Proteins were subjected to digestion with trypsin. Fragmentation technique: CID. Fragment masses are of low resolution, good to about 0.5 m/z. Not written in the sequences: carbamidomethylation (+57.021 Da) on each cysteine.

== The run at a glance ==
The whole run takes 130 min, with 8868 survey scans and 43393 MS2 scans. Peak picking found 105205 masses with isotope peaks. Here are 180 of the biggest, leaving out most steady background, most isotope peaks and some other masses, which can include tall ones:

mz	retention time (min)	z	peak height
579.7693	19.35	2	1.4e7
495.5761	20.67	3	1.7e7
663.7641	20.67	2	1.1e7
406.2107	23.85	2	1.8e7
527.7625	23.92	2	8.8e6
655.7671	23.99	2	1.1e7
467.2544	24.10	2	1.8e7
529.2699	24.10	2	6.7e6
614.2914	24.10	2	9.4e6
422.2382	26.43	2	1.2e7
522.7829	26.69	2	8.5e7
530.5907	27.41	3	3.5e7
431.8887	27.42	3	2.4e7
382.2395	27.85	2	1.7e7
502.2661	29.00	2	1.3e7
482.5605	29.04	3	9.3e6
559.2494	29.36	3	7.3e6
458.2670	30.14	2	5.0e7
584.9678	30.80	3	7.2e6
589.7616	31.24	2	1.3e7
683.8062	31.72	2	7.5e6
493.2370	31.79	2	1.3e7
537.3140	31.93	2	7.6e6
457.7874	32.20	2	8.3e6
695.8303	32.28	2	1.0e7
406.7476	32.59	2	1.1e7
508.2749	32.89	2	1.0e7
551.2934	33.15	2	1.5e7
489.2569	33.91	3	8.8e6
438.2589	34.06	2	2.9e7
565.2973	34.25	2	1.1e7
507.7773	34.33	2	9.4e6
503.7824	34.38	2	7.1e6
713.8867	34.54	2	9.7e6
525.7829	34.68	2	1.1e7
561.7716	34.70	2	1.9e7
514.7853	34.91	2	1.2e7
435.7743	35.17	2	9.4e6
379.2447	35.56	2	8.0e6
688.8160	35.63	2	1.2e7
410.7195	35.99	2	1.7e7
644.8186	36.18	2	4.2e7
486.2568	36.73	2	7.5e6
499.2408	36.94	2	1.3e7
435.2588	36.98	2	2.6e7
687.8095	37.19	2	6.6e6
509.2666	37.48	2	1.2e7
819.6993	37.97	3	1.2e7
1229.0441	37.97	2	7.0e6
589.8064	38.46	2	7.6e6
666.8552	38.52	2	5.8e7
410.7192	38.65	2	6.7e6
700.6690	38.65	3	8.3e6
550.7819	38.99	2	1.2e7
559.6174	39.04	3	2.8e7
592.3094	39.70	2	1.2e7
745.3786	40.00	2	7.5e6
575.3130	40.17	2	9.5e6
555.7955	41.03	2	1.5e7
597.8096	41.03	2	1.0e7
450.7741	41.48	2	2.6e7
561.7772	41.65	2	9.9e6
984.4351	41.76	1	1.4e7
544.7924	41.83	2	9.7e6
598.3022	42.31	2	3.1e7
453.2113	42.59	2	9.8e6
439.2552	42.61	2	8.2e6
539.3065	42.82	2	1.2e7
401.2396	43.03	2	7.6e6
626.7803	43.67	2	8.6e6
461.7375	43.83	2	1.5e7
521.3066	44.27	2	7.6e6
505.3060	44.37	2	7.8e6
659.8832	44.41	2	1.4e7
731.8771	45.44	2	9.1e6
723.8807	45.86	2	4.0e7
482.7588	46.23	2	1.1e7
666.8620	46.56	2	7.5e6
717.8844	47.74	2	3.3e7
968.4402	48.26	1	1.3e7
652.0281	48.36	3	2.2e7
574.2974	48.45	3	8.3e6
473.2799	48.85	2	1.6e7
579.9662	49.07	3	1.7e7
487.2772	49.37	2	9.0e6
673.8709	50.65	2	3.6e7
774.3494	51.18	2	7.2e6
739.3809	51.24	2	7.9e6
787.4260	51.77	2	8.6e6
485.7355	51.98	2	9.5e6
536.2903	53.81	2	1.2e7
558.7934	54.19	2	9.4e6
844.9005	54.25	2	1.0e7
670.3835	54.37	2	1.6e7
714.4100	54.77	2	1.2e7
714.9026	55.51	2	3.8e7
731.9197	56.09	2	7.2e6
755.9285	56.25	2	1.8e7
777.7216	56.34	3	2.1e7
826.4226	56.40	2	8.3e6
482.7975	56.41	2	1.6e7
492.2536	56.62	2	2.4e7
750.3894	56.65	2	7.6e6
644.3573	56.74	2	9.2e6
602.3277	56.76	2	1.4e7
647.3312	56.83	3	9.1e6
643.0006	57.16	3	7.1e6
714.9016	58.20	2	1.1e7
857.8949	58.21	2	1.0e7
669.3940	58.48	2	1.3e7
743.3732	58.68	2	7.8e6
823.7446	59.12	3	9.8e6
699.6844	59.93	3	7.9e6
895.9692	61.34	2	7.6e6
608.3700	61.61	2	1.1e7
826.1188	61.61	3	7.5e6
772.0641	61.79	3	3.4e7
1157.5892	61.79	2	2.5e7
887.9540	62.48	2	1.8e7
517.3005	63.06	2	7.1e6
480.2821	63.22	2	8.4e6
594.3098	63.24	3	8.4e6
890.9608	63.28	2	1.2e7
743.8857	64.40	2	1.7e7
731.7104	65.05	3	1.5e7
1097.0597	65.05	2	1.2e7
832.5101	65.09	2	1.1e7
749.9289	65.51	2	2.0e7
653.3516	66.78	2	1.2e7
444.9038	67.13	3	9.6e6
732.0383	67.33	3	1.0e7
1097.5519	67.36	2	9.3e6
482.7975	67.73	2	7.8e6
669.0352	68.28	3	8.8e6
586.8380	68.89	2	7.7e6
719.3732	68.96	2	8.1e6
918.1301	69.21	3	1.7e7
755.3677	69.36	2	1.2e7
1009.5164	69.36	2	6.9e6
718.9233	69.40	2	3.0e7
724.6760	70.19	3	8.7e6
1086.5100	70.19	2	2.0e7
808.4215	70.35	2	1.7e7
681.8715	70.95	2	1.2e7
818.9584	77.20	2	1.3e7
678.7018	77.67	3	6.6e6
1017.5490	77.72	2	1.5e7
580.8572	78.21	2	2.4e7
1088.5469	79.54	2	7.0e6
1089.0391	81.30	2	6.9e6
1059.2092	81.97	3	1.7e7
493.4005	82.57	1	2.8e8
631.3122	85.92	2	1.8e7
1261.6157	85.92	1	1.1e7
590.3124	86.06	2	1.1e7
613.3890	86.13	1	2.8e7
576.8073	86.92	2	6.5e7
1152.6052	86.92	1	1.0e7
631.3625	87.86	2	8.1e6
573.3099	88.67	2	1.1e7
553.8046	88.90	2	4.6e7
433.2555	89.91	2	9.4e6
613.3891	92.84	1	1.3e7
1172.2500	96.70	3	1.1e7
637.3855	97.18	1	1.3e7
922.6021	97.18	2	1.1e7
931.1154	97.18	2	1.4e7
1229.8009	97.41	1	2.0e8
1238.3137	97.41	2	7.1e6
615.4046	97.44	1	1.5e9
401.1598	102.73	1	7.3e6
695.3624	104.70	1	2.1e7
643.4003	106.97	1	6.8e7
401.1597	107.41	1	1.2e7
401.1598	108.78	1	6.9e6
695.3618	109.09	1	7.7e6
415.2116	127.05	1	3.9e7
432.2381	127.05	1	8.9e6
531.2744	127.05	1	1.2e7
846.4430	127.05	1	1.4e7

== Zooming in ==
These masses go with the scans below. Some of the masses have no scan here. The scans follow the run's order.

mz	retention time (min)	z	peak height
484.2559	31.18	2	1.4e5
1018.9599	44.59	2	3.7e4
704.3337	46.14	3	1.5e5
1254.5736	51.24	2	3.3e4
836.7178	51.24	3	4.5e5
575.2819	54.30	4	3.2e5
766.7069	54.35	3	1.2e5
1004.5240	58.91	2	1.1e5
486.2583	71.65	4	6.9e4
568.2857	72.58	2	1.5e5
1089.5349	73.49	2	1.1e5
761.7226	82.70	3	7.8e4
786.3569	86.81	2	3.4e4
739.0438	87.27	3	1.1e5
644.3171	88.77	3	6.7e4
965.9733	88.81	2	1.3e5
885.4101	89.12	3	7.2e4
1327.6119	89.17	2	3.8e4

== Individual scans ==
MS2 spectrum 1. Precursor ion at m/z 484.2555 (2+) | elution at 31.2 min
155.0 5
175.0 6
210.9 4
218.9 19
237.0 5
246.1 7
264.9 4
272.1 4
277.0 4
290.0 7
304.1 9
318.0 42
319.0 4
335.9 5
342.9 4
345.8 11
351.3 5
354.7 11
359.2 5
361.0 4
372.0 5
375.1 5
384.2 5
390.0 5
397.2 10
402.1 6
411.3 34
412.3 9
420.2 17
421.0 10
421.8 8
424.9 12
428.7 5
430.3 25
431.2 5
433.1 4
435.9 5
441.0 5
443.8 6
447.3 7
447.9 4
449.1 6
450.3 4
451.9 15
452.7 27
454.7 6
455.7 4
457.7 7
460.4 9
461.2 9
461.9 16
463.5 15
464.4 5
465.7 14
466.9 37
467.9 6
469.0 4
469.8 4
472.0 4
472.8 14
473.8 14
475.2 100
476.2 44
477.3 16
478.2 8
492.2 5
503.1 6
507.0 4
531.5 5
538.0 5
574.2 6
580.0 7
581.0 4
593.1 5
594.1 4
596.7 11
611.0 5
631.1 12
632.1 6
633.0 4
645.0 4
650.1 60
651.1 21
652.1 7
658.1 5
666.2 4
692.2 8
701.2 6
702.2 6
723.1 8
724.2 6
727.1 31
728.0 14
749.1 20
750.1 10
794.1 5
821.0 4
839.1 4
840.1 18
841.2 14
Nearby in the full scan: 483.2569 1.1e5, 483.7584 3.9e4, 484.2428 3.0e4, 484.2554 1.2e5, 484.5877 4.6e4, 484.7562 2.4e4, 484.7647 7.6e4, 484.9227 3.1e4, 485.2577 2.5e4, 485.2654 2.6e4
Shortlist:
1. M(+15.99)AVGYALAR 99%
Marked peaks: 175.0 = y1, 218.9 = b2, 246.1 = y2, 290.0 = a3, 318.0 = b3, 359.2 = y3, 430.3 = y4, 431.2 = y4 iso1, 475.2 = parent-H2O(2+), 593.1 = y5, 650.1 = y6, 651.1 = y6 iso1, 749.1 = y7, 750.1 = y7 iso1

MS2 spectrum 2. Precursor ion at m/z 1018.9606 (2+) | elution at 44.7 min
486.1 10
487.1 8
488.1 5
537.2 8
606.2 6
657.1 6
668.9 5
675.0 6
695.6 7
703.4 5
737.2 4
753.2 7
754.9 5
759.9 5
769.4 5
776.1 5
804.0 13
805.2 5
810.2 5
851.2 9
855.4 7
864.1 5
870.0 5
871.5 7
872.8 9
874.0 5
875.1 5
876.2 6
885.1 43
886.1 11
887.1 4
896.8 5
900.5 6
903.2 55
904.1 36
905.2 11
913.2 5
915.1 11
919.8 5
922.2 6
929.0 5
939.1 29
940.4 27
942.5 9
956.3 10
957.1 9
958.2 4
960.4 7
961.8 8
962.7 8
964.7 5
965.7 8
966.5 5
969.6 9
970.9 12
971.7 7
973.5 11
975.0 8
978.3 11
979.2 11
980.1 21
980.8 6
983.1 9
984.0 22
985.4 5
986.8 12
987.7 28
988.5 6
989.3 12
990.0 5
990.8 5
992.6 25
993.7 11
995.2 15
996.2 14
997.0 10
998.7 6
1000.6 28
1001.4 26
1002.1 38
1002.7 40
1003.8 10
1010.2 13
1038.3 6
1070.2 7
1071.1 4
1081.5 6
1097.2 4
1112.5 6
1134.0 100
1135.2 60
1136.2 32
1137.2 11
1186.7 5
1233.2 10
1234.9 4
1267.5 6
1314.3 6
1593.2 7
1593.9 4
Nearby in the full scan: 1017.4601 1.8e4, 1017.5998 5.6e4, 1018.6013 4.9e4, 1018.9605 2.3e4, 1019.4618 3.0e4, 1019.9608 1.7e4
Shortlist:
1. TPVFTEEVPGENAEGEGM(+15.99)K 99%
Marked peaks: 657.1 = b6-H2O, 675.0 = b6, 776.1 = a7, 804.0 = b7, 805.2 = b7 iso1, 851.2 = y8, 885.1 = b8-H2O, 886.1 = b8-H2O iso1, 903.2 = b8, 904.1 = b8 iso1, 919.8 = y17(2+), 980.1 = y9, 1134.0 = y11, 1135.2 = y11 iso1, 1233.2 = y12

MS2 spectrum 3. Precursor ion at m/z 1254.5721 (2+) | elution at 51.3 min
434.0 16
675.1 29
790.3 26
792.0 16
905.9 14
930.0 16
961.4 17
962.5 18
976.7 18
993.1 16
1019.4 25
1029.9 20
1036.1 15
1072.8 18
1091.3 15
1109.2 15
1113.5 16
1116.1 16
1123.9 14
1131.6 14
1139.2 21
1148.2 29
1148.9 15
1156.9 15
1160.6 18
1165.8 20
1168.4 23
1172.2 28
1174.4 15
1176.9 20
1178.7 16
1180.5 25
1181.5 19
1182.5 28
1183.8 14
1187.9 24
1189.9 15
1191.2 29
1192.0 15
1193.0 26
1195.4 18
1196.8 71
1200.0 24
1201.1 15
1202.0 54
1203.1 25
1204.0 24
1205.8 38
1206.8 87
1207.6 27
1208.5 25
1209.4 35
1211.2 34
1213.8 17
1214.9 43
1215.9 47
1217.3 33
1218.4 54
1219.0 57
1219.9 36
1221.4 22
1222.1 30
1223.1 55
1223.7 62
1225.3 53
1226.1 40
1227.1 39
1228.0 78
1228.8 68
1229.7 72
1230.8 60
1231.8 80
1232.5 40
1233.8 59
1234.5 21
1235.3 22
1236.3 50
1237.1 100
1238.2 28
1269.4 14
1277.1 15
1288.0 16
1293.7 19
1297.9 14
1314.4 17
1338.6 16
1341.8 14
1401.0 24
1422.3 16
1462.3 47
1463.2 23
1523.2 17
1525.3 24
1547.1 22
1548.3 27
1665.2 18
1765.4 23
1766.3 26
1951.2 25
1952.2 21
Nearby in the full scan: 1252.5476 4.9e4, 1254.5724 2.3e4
Shortlist:
1. DNLTLWTSDNAEEGGDDIKETGK 99%
Marked peaks: 434.0 = y4, 790.3 = y7, 962.5 = y9, 976.7 = y18(2+), 1019.4 = y10, 1160.6 = b10, 1231.8 = b11

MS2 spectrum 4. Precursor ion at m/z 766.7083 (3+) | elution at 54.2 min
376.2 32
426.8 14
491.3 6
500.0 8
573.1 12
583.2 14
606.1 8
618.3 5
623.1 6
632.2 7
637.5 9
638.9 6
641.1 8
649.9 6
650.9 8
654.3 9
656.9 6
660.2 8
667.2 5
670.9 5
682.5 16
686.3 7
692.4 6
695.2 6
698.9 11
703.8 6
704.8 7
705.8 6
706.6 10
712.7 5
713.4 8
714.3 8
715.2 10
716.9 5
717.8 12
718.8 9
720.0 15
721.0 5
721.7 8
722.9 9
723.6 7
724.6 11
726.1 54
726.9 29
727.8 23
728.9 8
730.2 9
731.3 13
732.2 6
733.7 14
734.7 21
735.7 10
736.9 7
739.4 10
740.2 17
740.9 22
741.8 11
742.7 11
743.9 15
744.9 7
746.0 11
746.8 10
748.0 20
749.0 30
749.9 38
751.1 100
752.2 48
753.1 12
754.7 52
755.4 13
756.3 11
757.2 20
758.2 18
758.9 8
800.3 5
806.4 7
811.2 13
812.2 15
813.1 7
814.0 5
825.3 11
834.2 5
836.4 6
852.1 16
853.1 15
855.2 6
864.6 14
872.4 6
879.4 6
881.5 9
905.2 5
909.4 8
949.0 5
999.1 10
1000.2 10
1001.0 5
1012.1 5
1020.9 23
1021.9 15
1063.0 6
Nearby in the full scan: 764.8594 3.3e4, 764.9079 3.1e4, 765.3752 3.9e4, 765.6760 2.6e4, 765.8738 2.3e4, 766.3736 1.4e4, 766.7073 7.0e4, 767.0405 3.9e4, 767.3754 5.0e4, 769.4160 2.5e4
Shortlist:
1. EKYDLTTGDYLFTPAGDVHR 99%
Marked peaks: 376.2 = y7(2+) or b6(2+), 583.2 = y5, 654.3 = y6, 751.1 = y7, 752.2 = y7 iso1, 825.3 = y15(2+), 852.1 = y8, 999.1 = y9, 1020.9 = y18(2+)

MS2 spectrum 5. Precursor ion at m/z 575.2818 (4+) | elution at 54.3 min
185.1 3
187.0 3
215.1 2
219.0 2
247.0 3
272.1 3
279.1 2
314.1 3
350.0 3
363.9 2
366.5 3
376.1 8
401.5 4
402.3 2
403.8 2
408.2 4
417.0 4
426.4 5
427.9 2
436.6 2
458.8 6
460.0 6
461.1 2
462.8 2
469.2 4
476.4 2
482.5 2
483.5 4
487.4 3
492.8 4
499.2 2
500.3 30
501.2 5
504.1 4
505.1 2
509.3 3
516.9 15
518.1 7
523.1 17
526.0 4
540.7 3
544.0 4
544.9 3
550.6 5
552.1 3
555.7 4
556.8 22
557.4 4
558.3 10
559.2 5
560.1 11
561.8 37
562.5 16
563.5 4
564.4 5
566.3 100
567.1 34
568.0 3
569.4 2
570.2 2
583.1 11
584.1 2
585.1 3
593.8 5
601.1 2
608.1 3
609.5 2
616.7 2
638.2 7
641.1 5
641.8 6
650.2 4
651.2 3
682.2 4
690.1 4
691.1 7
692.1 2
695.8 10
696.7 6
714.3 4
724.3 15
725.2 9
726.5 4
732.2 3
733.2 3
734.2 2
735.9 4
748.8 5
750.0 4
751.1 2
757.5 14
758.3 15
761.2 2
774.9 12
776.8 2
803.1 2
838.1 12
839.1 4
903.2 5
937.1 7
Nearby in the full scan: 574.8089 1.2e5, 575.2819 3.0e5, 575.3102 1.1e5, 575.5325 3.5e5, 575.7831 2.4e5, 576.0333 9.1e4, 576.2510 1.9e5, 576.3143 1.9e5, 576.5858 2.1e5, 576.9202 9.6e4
Shortlist:
1. EKYDLTTGDYLFTPAGDVHR 99%
Marked peaks: 376.1 = b6(2+) or y7(2+), 500.3 = y9(2+), 516.9 = y14(3+), 556.8 = y10(2+), 566.3 = y5-NH3, 567.1 = y5-NH3 iso1, 583.1 = y5, 584.1 = y5 iso1, 695.8 = y12(2+), 724.3 = y13(2+) or b12(2+), 774.9 = y14(2+) or b13(2+)

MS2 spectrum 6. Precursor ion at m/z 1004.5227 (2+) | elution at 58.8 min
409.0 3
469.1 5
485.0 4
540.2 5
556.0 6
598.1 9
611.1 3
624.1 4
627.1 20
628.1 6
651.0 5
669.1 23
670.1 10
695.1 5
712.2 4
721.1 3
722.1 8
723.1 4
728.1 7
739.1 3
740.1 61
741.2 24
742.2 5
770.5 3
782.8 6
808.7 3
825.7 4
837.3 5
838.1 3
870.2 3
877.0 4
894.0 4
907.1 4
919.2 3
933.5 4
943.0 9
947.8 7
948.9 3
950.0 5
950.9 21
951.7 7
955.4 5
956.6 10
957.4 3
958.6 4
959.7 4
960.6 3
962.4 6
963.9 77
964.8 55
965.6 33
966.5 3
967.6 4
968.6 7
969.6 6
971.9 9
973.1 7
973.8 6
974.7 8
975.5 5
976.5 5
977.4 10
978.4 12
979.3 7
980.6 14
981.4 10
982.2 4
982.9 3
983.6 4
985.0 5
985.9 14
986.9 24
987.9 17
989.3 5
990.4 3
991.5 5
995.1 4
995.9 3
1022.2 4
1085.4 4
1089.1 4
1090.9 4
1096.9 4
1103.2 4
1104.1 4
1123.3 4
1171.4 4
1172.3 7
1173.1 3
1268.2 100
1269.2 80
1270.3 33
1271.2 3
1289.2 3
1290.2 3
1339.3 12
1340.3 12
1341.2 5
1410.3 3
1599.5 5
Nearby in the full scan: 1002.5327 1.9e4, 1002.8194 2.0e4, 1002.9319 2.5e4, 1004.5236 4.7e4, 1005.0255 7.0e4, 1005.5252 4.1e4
Shortlist:
1. EAAIAAAAAPPPADAPTIFDK 80%
2. another sequence or form 20%
Marked peaks: 409.0 = y3, 598.1 = b7, 651.0 = b8-H2O, 669.1 = b8, 670.1 = b8 iso1, 712.2 = a9, 722.1 = b9-H2O, 723.1 = b9-H2O iso1, 740.1 = b9, 741.2 = b9 iso1, 837.3 = b10, 977.4 = y9, 1171.4 = y11, 1268.2 = y12, 1269.2 = y12 iso1, 1339.3 = y13, 1340.3 = y13 iso1, 1599.5 = b18

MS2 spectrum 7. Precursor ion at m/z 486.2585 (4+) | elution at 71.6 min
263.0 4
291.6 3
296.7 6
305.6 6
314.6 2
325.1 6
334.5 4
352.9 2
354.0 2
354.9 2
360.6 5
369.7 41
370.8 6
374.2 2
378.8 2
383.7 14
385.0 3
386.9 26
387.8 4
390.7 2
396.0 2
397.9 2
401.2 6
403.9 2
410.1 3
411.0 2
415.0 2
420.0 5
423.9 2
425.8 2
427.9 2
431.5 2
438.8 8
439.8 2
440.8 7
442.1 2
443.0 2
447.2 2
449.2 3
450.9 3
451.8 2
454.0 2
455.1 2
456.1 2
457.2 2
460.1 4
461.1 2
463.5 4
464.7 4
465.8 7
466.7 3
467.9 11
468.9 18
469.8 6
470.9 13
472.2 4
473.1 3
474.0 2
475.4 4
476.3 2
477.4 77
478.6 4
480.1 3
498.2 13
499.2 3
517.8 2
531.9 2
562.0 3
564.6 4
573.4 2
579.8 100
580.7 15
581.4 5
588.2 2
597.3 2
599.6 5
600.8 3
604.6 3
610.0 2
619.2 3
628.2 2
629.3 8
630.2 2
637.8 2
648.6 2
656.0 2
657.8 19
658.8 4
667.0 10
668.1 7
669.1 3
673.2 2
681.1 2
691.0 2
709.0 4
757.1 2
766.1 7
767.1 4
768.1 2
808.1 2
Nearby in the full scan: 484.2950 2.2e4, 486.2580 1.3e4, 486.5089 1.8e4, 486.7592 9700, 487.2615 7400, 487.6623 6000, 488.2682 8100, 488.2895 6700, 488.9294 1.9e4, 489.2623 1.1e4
Shortlist:
1. EM(+15.99)HLTGVYDLVAVLTHK 99%
Marked peaks: 386.9 = y10(3+), 498.2 = y4, 499.2 = y4 iso1, 579.8 = y10(2+), 597.3 = y5, 657.8 = y12(2+)

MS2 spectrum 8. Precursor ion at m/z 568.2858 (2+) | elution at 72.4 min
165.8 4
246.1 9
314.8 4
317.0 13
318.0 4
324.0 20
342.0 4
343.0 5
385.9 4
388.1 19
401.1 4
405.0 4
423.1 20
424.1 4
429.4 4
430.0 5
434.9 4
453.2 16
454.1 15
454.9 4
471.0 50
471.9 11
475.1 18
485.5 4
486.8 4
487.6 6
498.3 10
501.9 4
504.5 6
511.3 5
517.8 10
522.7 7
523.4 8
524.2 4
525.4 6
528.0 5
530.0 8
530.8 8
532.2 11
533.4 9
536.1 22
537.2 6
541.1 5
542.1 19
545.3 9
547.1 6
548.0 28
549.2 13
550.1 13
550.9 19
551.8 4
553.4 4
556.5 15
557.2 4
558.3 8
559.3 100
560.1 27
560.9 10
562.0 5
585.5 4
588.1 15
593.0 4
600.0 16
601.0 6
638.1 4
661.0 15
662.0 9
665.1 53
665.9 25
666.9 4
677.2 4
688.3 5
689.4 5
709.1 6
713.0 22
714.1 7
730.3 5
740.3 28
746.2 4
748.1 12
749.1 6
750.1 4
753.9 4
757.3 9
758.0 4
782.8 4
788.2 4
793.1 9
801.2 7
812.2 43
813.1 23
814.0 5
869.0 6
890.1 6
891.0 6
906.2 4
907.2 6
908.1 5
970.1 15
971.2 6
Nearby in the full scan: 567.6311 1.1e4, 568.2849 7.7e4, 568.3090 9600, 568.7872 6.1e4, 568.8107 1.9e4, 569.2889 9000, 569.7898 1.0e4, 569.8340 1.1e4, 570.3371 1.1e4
Shortlist:
1. GDGLGAEIVGTF 98%
Marked peaks: 165.8 = y1, 324.0 = y3, 343.0 = b4, 405.0 = y4-H2O, 423.1 = y4, 424.1 = y4 iso1, 471.0 = b6, 471.9 = b6 iso1, 536.1 = y5, 537.2 = y5 iso1, 559.3 = parent-H2O(2+), 600.0 = b7, 601.0 = b7 iso1, 665.1 = y6, 665.9 = y6 iso1, 793.1 = y8, 812.2 = b9, 813.1 = b9 iso1

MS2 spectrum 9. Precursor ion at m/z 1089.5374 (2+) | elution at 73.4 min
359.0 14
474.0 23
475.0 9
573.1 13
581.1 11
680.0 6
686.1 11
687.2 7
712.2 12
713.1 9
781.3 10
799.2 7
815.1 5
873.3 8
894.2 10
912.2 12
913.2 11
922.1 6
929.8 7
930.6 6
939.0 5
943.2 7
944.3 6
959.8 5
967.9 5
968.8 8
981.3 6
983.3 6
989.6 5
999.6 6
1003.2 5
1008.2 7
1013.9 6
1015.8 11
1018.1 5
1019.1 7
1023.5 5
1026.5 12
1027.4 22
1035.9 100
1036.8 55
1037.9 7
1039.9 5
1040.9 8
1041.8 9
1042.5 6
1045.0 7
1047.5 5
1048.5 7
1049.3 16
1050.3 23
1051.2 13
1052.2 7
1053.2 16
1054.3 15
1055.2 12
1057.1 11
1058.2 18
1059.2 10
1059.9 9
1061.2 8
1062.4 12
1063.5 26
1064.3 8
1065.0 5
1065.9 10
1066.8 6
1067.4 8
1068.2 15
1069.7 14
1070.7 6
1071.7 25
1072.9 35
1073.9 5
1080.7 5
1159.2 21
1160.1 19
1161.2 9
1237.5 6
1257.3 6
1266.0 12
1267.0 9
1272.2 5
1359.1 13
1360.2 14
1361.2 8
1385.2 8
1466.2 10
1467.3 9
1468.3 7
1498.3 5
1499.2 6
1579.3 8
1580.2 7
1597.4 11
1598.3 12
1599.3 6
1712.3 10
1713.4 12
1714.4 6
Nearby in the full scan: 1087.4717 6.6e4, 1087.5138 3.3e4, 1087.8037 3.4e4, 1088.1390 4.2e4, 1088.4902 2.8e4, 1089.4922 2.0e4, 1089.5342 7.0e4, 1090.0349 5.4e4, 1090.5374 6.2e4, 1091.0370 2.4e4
Shortlist: no peptide assigned

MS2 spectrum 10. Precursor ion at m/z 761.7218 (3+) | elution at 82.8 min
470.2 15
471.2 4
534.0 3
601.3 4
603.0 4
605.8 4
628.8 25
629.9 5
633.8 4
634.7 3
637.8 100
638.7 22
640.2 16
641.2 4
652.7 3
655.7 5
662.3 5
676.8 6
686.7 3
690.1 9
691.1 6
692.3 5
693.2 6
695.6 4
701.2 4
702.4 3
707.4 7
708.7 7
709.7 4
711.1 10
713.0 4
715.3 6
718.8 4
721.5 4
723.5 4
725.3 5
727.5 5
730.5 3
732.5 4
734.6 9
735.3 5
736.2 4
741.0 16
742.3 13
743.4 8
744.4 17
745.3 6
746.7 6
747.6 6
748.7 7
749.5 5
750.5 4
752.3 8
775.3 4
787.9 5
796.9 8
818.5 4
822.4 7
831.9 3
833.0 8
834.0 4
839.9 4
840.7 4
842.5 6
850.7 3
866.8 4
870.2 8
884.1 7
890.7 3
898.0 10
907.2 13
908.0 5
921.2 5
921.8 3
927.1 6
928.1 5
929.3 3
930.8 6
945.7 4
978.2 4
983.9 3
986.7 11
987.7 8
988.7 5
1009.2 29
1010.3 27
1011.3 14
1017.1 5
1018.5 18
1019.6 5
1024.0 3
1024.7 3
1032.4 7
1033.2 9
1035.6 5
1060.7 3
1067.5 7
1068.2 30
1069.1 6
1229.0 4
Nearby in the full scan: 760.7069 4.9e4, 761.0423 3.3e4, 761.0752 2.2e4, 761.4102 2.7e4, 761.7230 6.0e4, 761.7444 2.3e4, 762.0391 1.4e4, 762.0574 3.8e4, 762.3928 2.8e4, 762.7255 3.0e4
Shortlist:
1. FYFSDHVLPCFETGIPLLK 99%
Marked peaks: 470.2 = y4, 471.2 = y4 iso1, 628.8 = y11-H2O(2+), 637.8 = y11(2+), 640.2 = y6, 641.2 = y6 iso1, 741.0 = y7, 796.9 = b6, 870.2 = y8, 907.2 = b15(2+), 986.7 = y17(2+), 1009.2 = b8, 1068.2 = y18(2+)

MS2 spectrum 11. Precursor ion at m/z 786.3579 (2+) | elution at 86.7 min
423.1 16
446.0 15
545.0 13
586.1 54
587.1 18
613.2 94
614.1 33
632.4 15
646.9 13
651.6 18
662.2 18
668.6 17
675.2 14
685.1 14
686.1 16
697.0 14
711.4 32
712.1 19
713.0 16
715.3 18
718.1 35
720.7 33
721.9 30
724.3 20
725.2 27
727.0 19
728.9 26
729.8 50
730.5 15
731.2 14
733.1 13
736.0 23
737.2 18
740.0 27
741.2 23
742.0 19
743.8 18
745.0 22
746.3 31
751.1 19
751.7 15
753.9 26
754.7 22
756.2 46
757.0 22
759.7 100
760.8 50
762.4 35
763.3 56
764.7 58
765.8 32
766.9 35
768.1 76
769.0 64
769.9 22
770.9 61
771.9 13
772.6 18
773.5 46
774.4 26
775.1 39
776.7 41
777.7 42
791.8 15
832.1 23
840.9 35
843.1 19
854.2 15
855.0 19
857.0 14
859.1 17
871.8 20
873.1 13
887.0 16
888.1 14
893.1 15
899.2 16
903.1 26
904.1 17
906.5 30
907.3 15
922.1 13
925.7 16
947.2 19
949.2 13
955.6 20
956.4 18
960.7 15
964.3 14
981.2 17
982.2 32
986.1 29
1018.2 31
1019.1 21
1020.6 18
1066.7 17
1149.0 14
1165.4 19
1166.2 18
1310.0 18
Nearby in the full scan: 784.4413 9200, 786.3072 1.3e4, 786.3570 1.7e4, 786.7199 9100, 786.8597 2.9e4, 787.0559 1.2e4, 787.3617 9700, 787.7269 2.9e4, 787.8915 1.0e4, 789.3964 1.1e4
Shortlist:
1. DFGSFDAFVYEFK 90%
Marked peaks: 423.1 = y3, 586.1 = y4, 587.1 = y4 iso1, 777.7 = parent-H2O(2+), 1165.4 = y9

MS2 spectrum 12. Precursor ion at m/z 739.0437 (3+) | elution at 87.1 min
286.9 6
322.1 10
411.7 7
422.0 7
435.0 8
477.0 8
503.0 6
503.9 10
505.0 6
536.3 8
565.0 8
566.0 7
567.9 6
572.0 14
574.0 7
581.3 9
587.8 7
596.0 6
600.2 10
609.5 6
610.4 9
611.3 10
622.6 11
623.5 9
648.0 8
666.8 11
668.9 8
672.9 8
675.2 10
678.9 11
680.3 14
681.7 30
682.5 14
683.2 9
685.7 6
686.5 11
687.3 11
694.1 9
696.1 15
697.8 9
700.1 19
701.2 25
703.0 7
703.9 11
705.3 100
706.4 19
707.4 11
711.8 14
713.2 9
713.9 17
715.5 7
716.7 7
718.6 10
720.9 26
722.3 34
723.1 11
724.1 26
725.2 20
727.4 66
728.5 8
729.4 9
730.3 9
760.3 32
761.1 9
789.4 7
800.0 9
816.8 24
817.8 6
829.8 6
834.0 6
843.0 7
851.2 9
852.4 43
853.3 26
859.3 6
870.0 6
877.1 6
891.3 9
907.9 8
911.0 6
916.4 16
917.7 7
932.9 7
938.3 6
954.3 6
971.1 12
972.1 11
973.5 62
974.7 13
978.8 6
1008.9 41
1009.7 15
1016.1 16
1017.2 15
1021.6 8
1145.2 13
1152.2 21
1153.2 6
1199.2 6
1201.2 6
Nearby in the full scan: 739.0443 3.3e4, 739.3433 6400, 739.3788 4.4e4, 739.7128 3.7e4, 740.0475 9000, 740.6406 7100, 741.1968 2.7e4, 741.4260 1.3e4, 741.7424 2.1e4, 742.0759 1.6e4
Shortlist:
1. TPANQAIFQVESEVEHIFR 99%
Marked peaks: 322.1 = y2, 435.0 = y3, 572.0 = y4, 600.2 = b11(2+), 611.3 = y15(3+), 622.6 = y10(2+), 686.5 = y11(2+), 696.1 = b7, 701.2 = y5, 705.3 = y18(3+), 760.3 = y12(2+), 800.0 = y6, 816.8 = y13(2+), 852.4 = y14(2+), 916.4 = y15(2+), 971.1 = b9, 973.5 = y16(2+), 1008.9 = y17(2+), 1016.1 = y8, 1145.2 = y9

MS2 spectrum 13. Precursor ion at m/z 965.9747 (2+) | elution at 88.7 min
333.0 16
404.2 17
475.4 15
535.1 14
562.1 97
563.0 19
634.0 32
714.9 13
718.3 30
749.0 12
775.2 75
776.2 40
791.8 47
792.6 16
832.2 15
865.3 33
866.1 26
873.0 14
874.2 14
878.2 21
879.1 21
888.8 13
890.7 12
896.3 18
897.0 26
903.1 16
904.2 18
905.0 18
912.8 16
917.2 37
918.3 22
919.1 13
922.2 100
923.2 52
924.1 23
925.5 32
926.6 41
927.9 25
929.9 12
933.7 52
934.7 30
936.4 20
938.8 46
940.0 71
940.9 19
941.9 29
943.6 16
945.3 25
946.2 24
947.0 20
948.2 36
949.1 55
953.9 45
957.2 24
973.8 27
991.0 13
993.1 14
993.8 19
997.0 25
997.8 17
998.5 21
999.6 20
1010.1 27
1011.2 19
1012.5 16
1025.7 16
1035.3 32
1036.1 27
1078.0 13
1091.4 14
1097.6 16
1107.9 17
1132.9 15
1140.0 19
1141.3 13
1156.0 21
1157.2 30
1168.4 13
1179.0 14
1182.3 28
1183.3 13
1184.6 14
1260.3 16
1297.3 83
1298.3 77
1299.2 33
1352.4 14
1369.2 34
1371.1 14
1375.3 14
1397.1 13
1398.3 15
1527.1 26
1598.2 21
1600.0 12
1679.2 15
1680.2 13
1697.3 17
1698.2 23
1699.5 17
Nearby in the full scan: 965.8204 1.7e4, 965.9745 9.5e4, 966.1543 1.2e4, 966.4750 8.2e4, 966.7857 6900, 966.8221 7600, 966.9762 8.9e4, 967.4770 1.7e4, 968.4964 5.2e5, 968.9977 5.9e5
Shortlist:
1. SNFWVDFLM(+15.99)GGVSAAVSK 99%
Marked peaks: 333.0 = y3, 404.2 = y4, 535.1 = b4, 562.1 = y6, 563.0 = y6 iso1, 634.0 = b5, 718.3 = y8, 749.0 = b6, 775.2 = y9, 776.2 = y9 iso1, 791.8 = y15(2+), 865.3 = y16(2+), 878.2 = b7-H2O, 896.3 = b7, 904.2 = y10-H2O, 922.2 = y10, 923.2 = y10 iso1, 1035.3 = y11, 1036.1 = y11 iso1, 1182.3 = y12, 1183.3 = y12 iso1, 1297.3 = y13, 1298.3 = y13 iso1, 1352.4 = b12-NH3, 1369.2 = b12

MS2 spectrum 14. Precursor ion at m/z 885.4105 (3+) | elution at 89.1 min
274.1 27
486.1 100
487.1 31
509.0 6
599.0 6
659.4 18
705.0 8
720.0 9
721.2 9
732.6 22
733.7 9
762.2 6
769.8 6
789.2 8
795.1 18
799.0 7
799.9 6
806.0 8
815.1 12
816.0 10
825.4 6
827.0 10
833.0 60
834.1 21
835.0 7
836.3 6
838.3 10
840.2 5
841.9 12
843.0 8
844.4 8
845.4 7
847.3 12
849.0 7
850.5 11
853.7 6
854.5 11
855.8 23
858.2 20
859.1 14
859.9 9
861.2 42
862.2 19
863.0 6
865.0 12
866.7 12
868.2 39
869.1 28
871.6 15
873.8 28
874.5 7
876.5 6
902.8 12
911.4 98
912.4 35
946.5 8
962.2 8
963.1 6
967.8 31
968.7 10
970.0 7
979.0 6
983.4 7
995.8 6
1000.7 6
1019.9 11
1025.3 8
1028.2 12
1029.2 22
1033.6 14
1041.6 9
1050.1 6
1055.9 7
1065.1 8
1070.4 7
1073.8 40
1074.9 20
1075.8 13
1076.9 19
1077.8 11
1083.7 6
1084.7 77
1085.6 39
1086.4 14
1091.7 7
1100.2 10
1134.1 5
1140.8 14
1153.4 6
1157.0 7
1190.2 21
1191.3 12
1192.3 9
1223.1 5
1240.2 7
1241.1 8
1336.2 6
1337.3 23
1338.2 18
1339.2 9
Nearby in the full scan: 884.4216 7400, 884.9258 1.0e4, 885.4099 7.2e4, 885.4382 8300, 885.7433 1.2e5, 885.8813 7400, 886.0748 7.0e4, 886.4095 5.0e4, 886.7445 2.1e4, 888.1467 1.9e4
Shortlist:
1. YYETYLPFLFEACNDEIPDVR 99%
Marked peaks: 274.1 = y2, 486.1 = y4, 487.1 = y4 iso1, 599.0 = y5, 659.4 = y11(2+), 720.0 = b5, 732.6 = y12(2+), 789.2 = y13(2+), 815.1 = b6-H2O, 833.0 = b6, 834.1 = b6 iso1, 840.2 = b13-H2O(2+), 911.4 = y15(2+), 967.8 = y16(2+), 1028.2 = b16(2+), 1084.7 = b17(2+), 1100.2 = y9-NH3 or y18(2+), 1190.2 = b9, 1191.3 = b9 iso1, 1337.3 = b10, 1338.2 = b10 iso1

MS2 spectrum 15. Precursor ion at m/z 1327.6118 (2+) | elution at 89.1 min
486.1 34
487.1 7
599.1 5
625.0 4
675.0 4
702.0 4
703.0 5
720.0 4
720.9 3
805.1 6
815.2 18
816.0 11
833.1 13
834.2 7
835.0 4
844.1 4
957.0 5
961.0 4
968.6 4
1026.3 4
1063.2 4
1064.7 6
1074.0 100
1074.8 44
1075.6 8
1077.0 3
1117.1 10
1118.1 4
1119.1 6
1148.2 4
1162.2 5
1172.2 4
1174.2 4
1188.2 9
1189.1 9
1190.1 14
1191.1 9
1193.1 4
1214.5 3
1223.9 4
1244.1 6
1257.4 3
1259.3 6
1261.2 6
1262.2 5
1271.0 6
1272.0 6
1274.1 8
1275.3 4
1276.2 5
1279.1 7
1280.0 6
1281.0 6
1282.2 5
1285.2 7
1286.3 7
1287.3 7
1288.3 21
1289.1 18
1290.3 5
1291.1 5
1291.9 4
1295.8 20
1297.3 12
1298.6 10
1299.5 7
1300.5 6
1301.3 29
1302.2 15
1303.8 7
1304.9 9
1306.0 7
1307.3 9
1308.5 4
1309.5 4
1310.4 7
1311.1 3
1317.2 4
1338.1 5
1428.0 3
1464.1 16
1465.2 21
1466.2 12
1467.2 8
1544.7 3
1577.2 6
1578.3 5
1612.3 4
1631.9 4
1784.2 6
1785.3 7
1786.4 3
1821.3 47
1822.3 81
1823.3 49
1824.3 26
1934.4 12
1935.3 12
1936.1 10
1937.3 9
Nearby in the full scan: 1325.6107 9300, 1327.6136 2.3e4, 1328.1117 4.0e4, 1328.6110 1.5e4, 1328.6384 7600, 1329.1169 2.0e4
Same neutral mass as scan 14, at another charge and at about the same time. Shared peaks include that scan's b5, b6, y4 and y5.
Shortlist:
1. YYETYLPFLFEACNDEIPDVR 90%
Marked peaks: 486.1 = y4, 487.1 = y4 iso1, 599.1 = y5, 702.0 = b5-H2O, 720.0 = b5, 815.2 = b6-H2O, 816.0 = b6-H2O iso1, 833.1 = b6, 834.2 = b6 iso1, 1117.1 = y9, 1118.1 = y9 iso1, 1188.2 = y10, 1189.1 = y10 iso1, 1309.5 = a10

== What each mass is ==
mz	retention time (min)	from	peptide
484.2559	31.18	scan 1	M(+15.99)AVGYALAR
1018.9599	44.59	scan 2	TPVFTEEVPGENAEGEGM(+15.99)K
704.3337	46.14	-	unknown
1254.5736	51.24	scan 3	DNLTLWTSDNAEEGGDDIKETGK
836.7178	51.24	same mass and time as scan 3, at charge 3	DNLTLWTSDNAEEGGDDIKETGK
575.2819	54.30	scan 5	EKYDLTTGDYLFTPAGDVHR
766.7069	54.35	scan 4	EKYDLTTGDYLFTPAGDVHR
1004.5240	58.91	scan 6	EAAIAAAAAPPPADAPTIFDK (uncertain)
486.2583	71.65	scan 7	EM(+15.99)HLTGVYDLVAVLTHK
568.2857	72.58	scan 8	GDGLGAEIVGTF
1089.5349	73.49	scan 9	unknown
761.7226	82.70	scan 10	FYFSDHVLPCFETGIPLLK
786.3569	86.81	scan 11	DFGSFDAFVYEFK
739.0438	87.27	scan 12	TPANQAIFQVESEVEHIFR
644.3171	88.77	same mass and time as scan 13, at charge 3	SNFWVDFLM(+15.99)GGVSAAVSK
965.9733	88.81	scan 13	SNFWVDFLM(+15.99)GGVSAAVSK
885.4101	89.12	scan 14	YYETYLPFLFEACNDEIPDVR
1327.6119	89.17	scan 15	YYETYLPFLFEACNDEIPDVR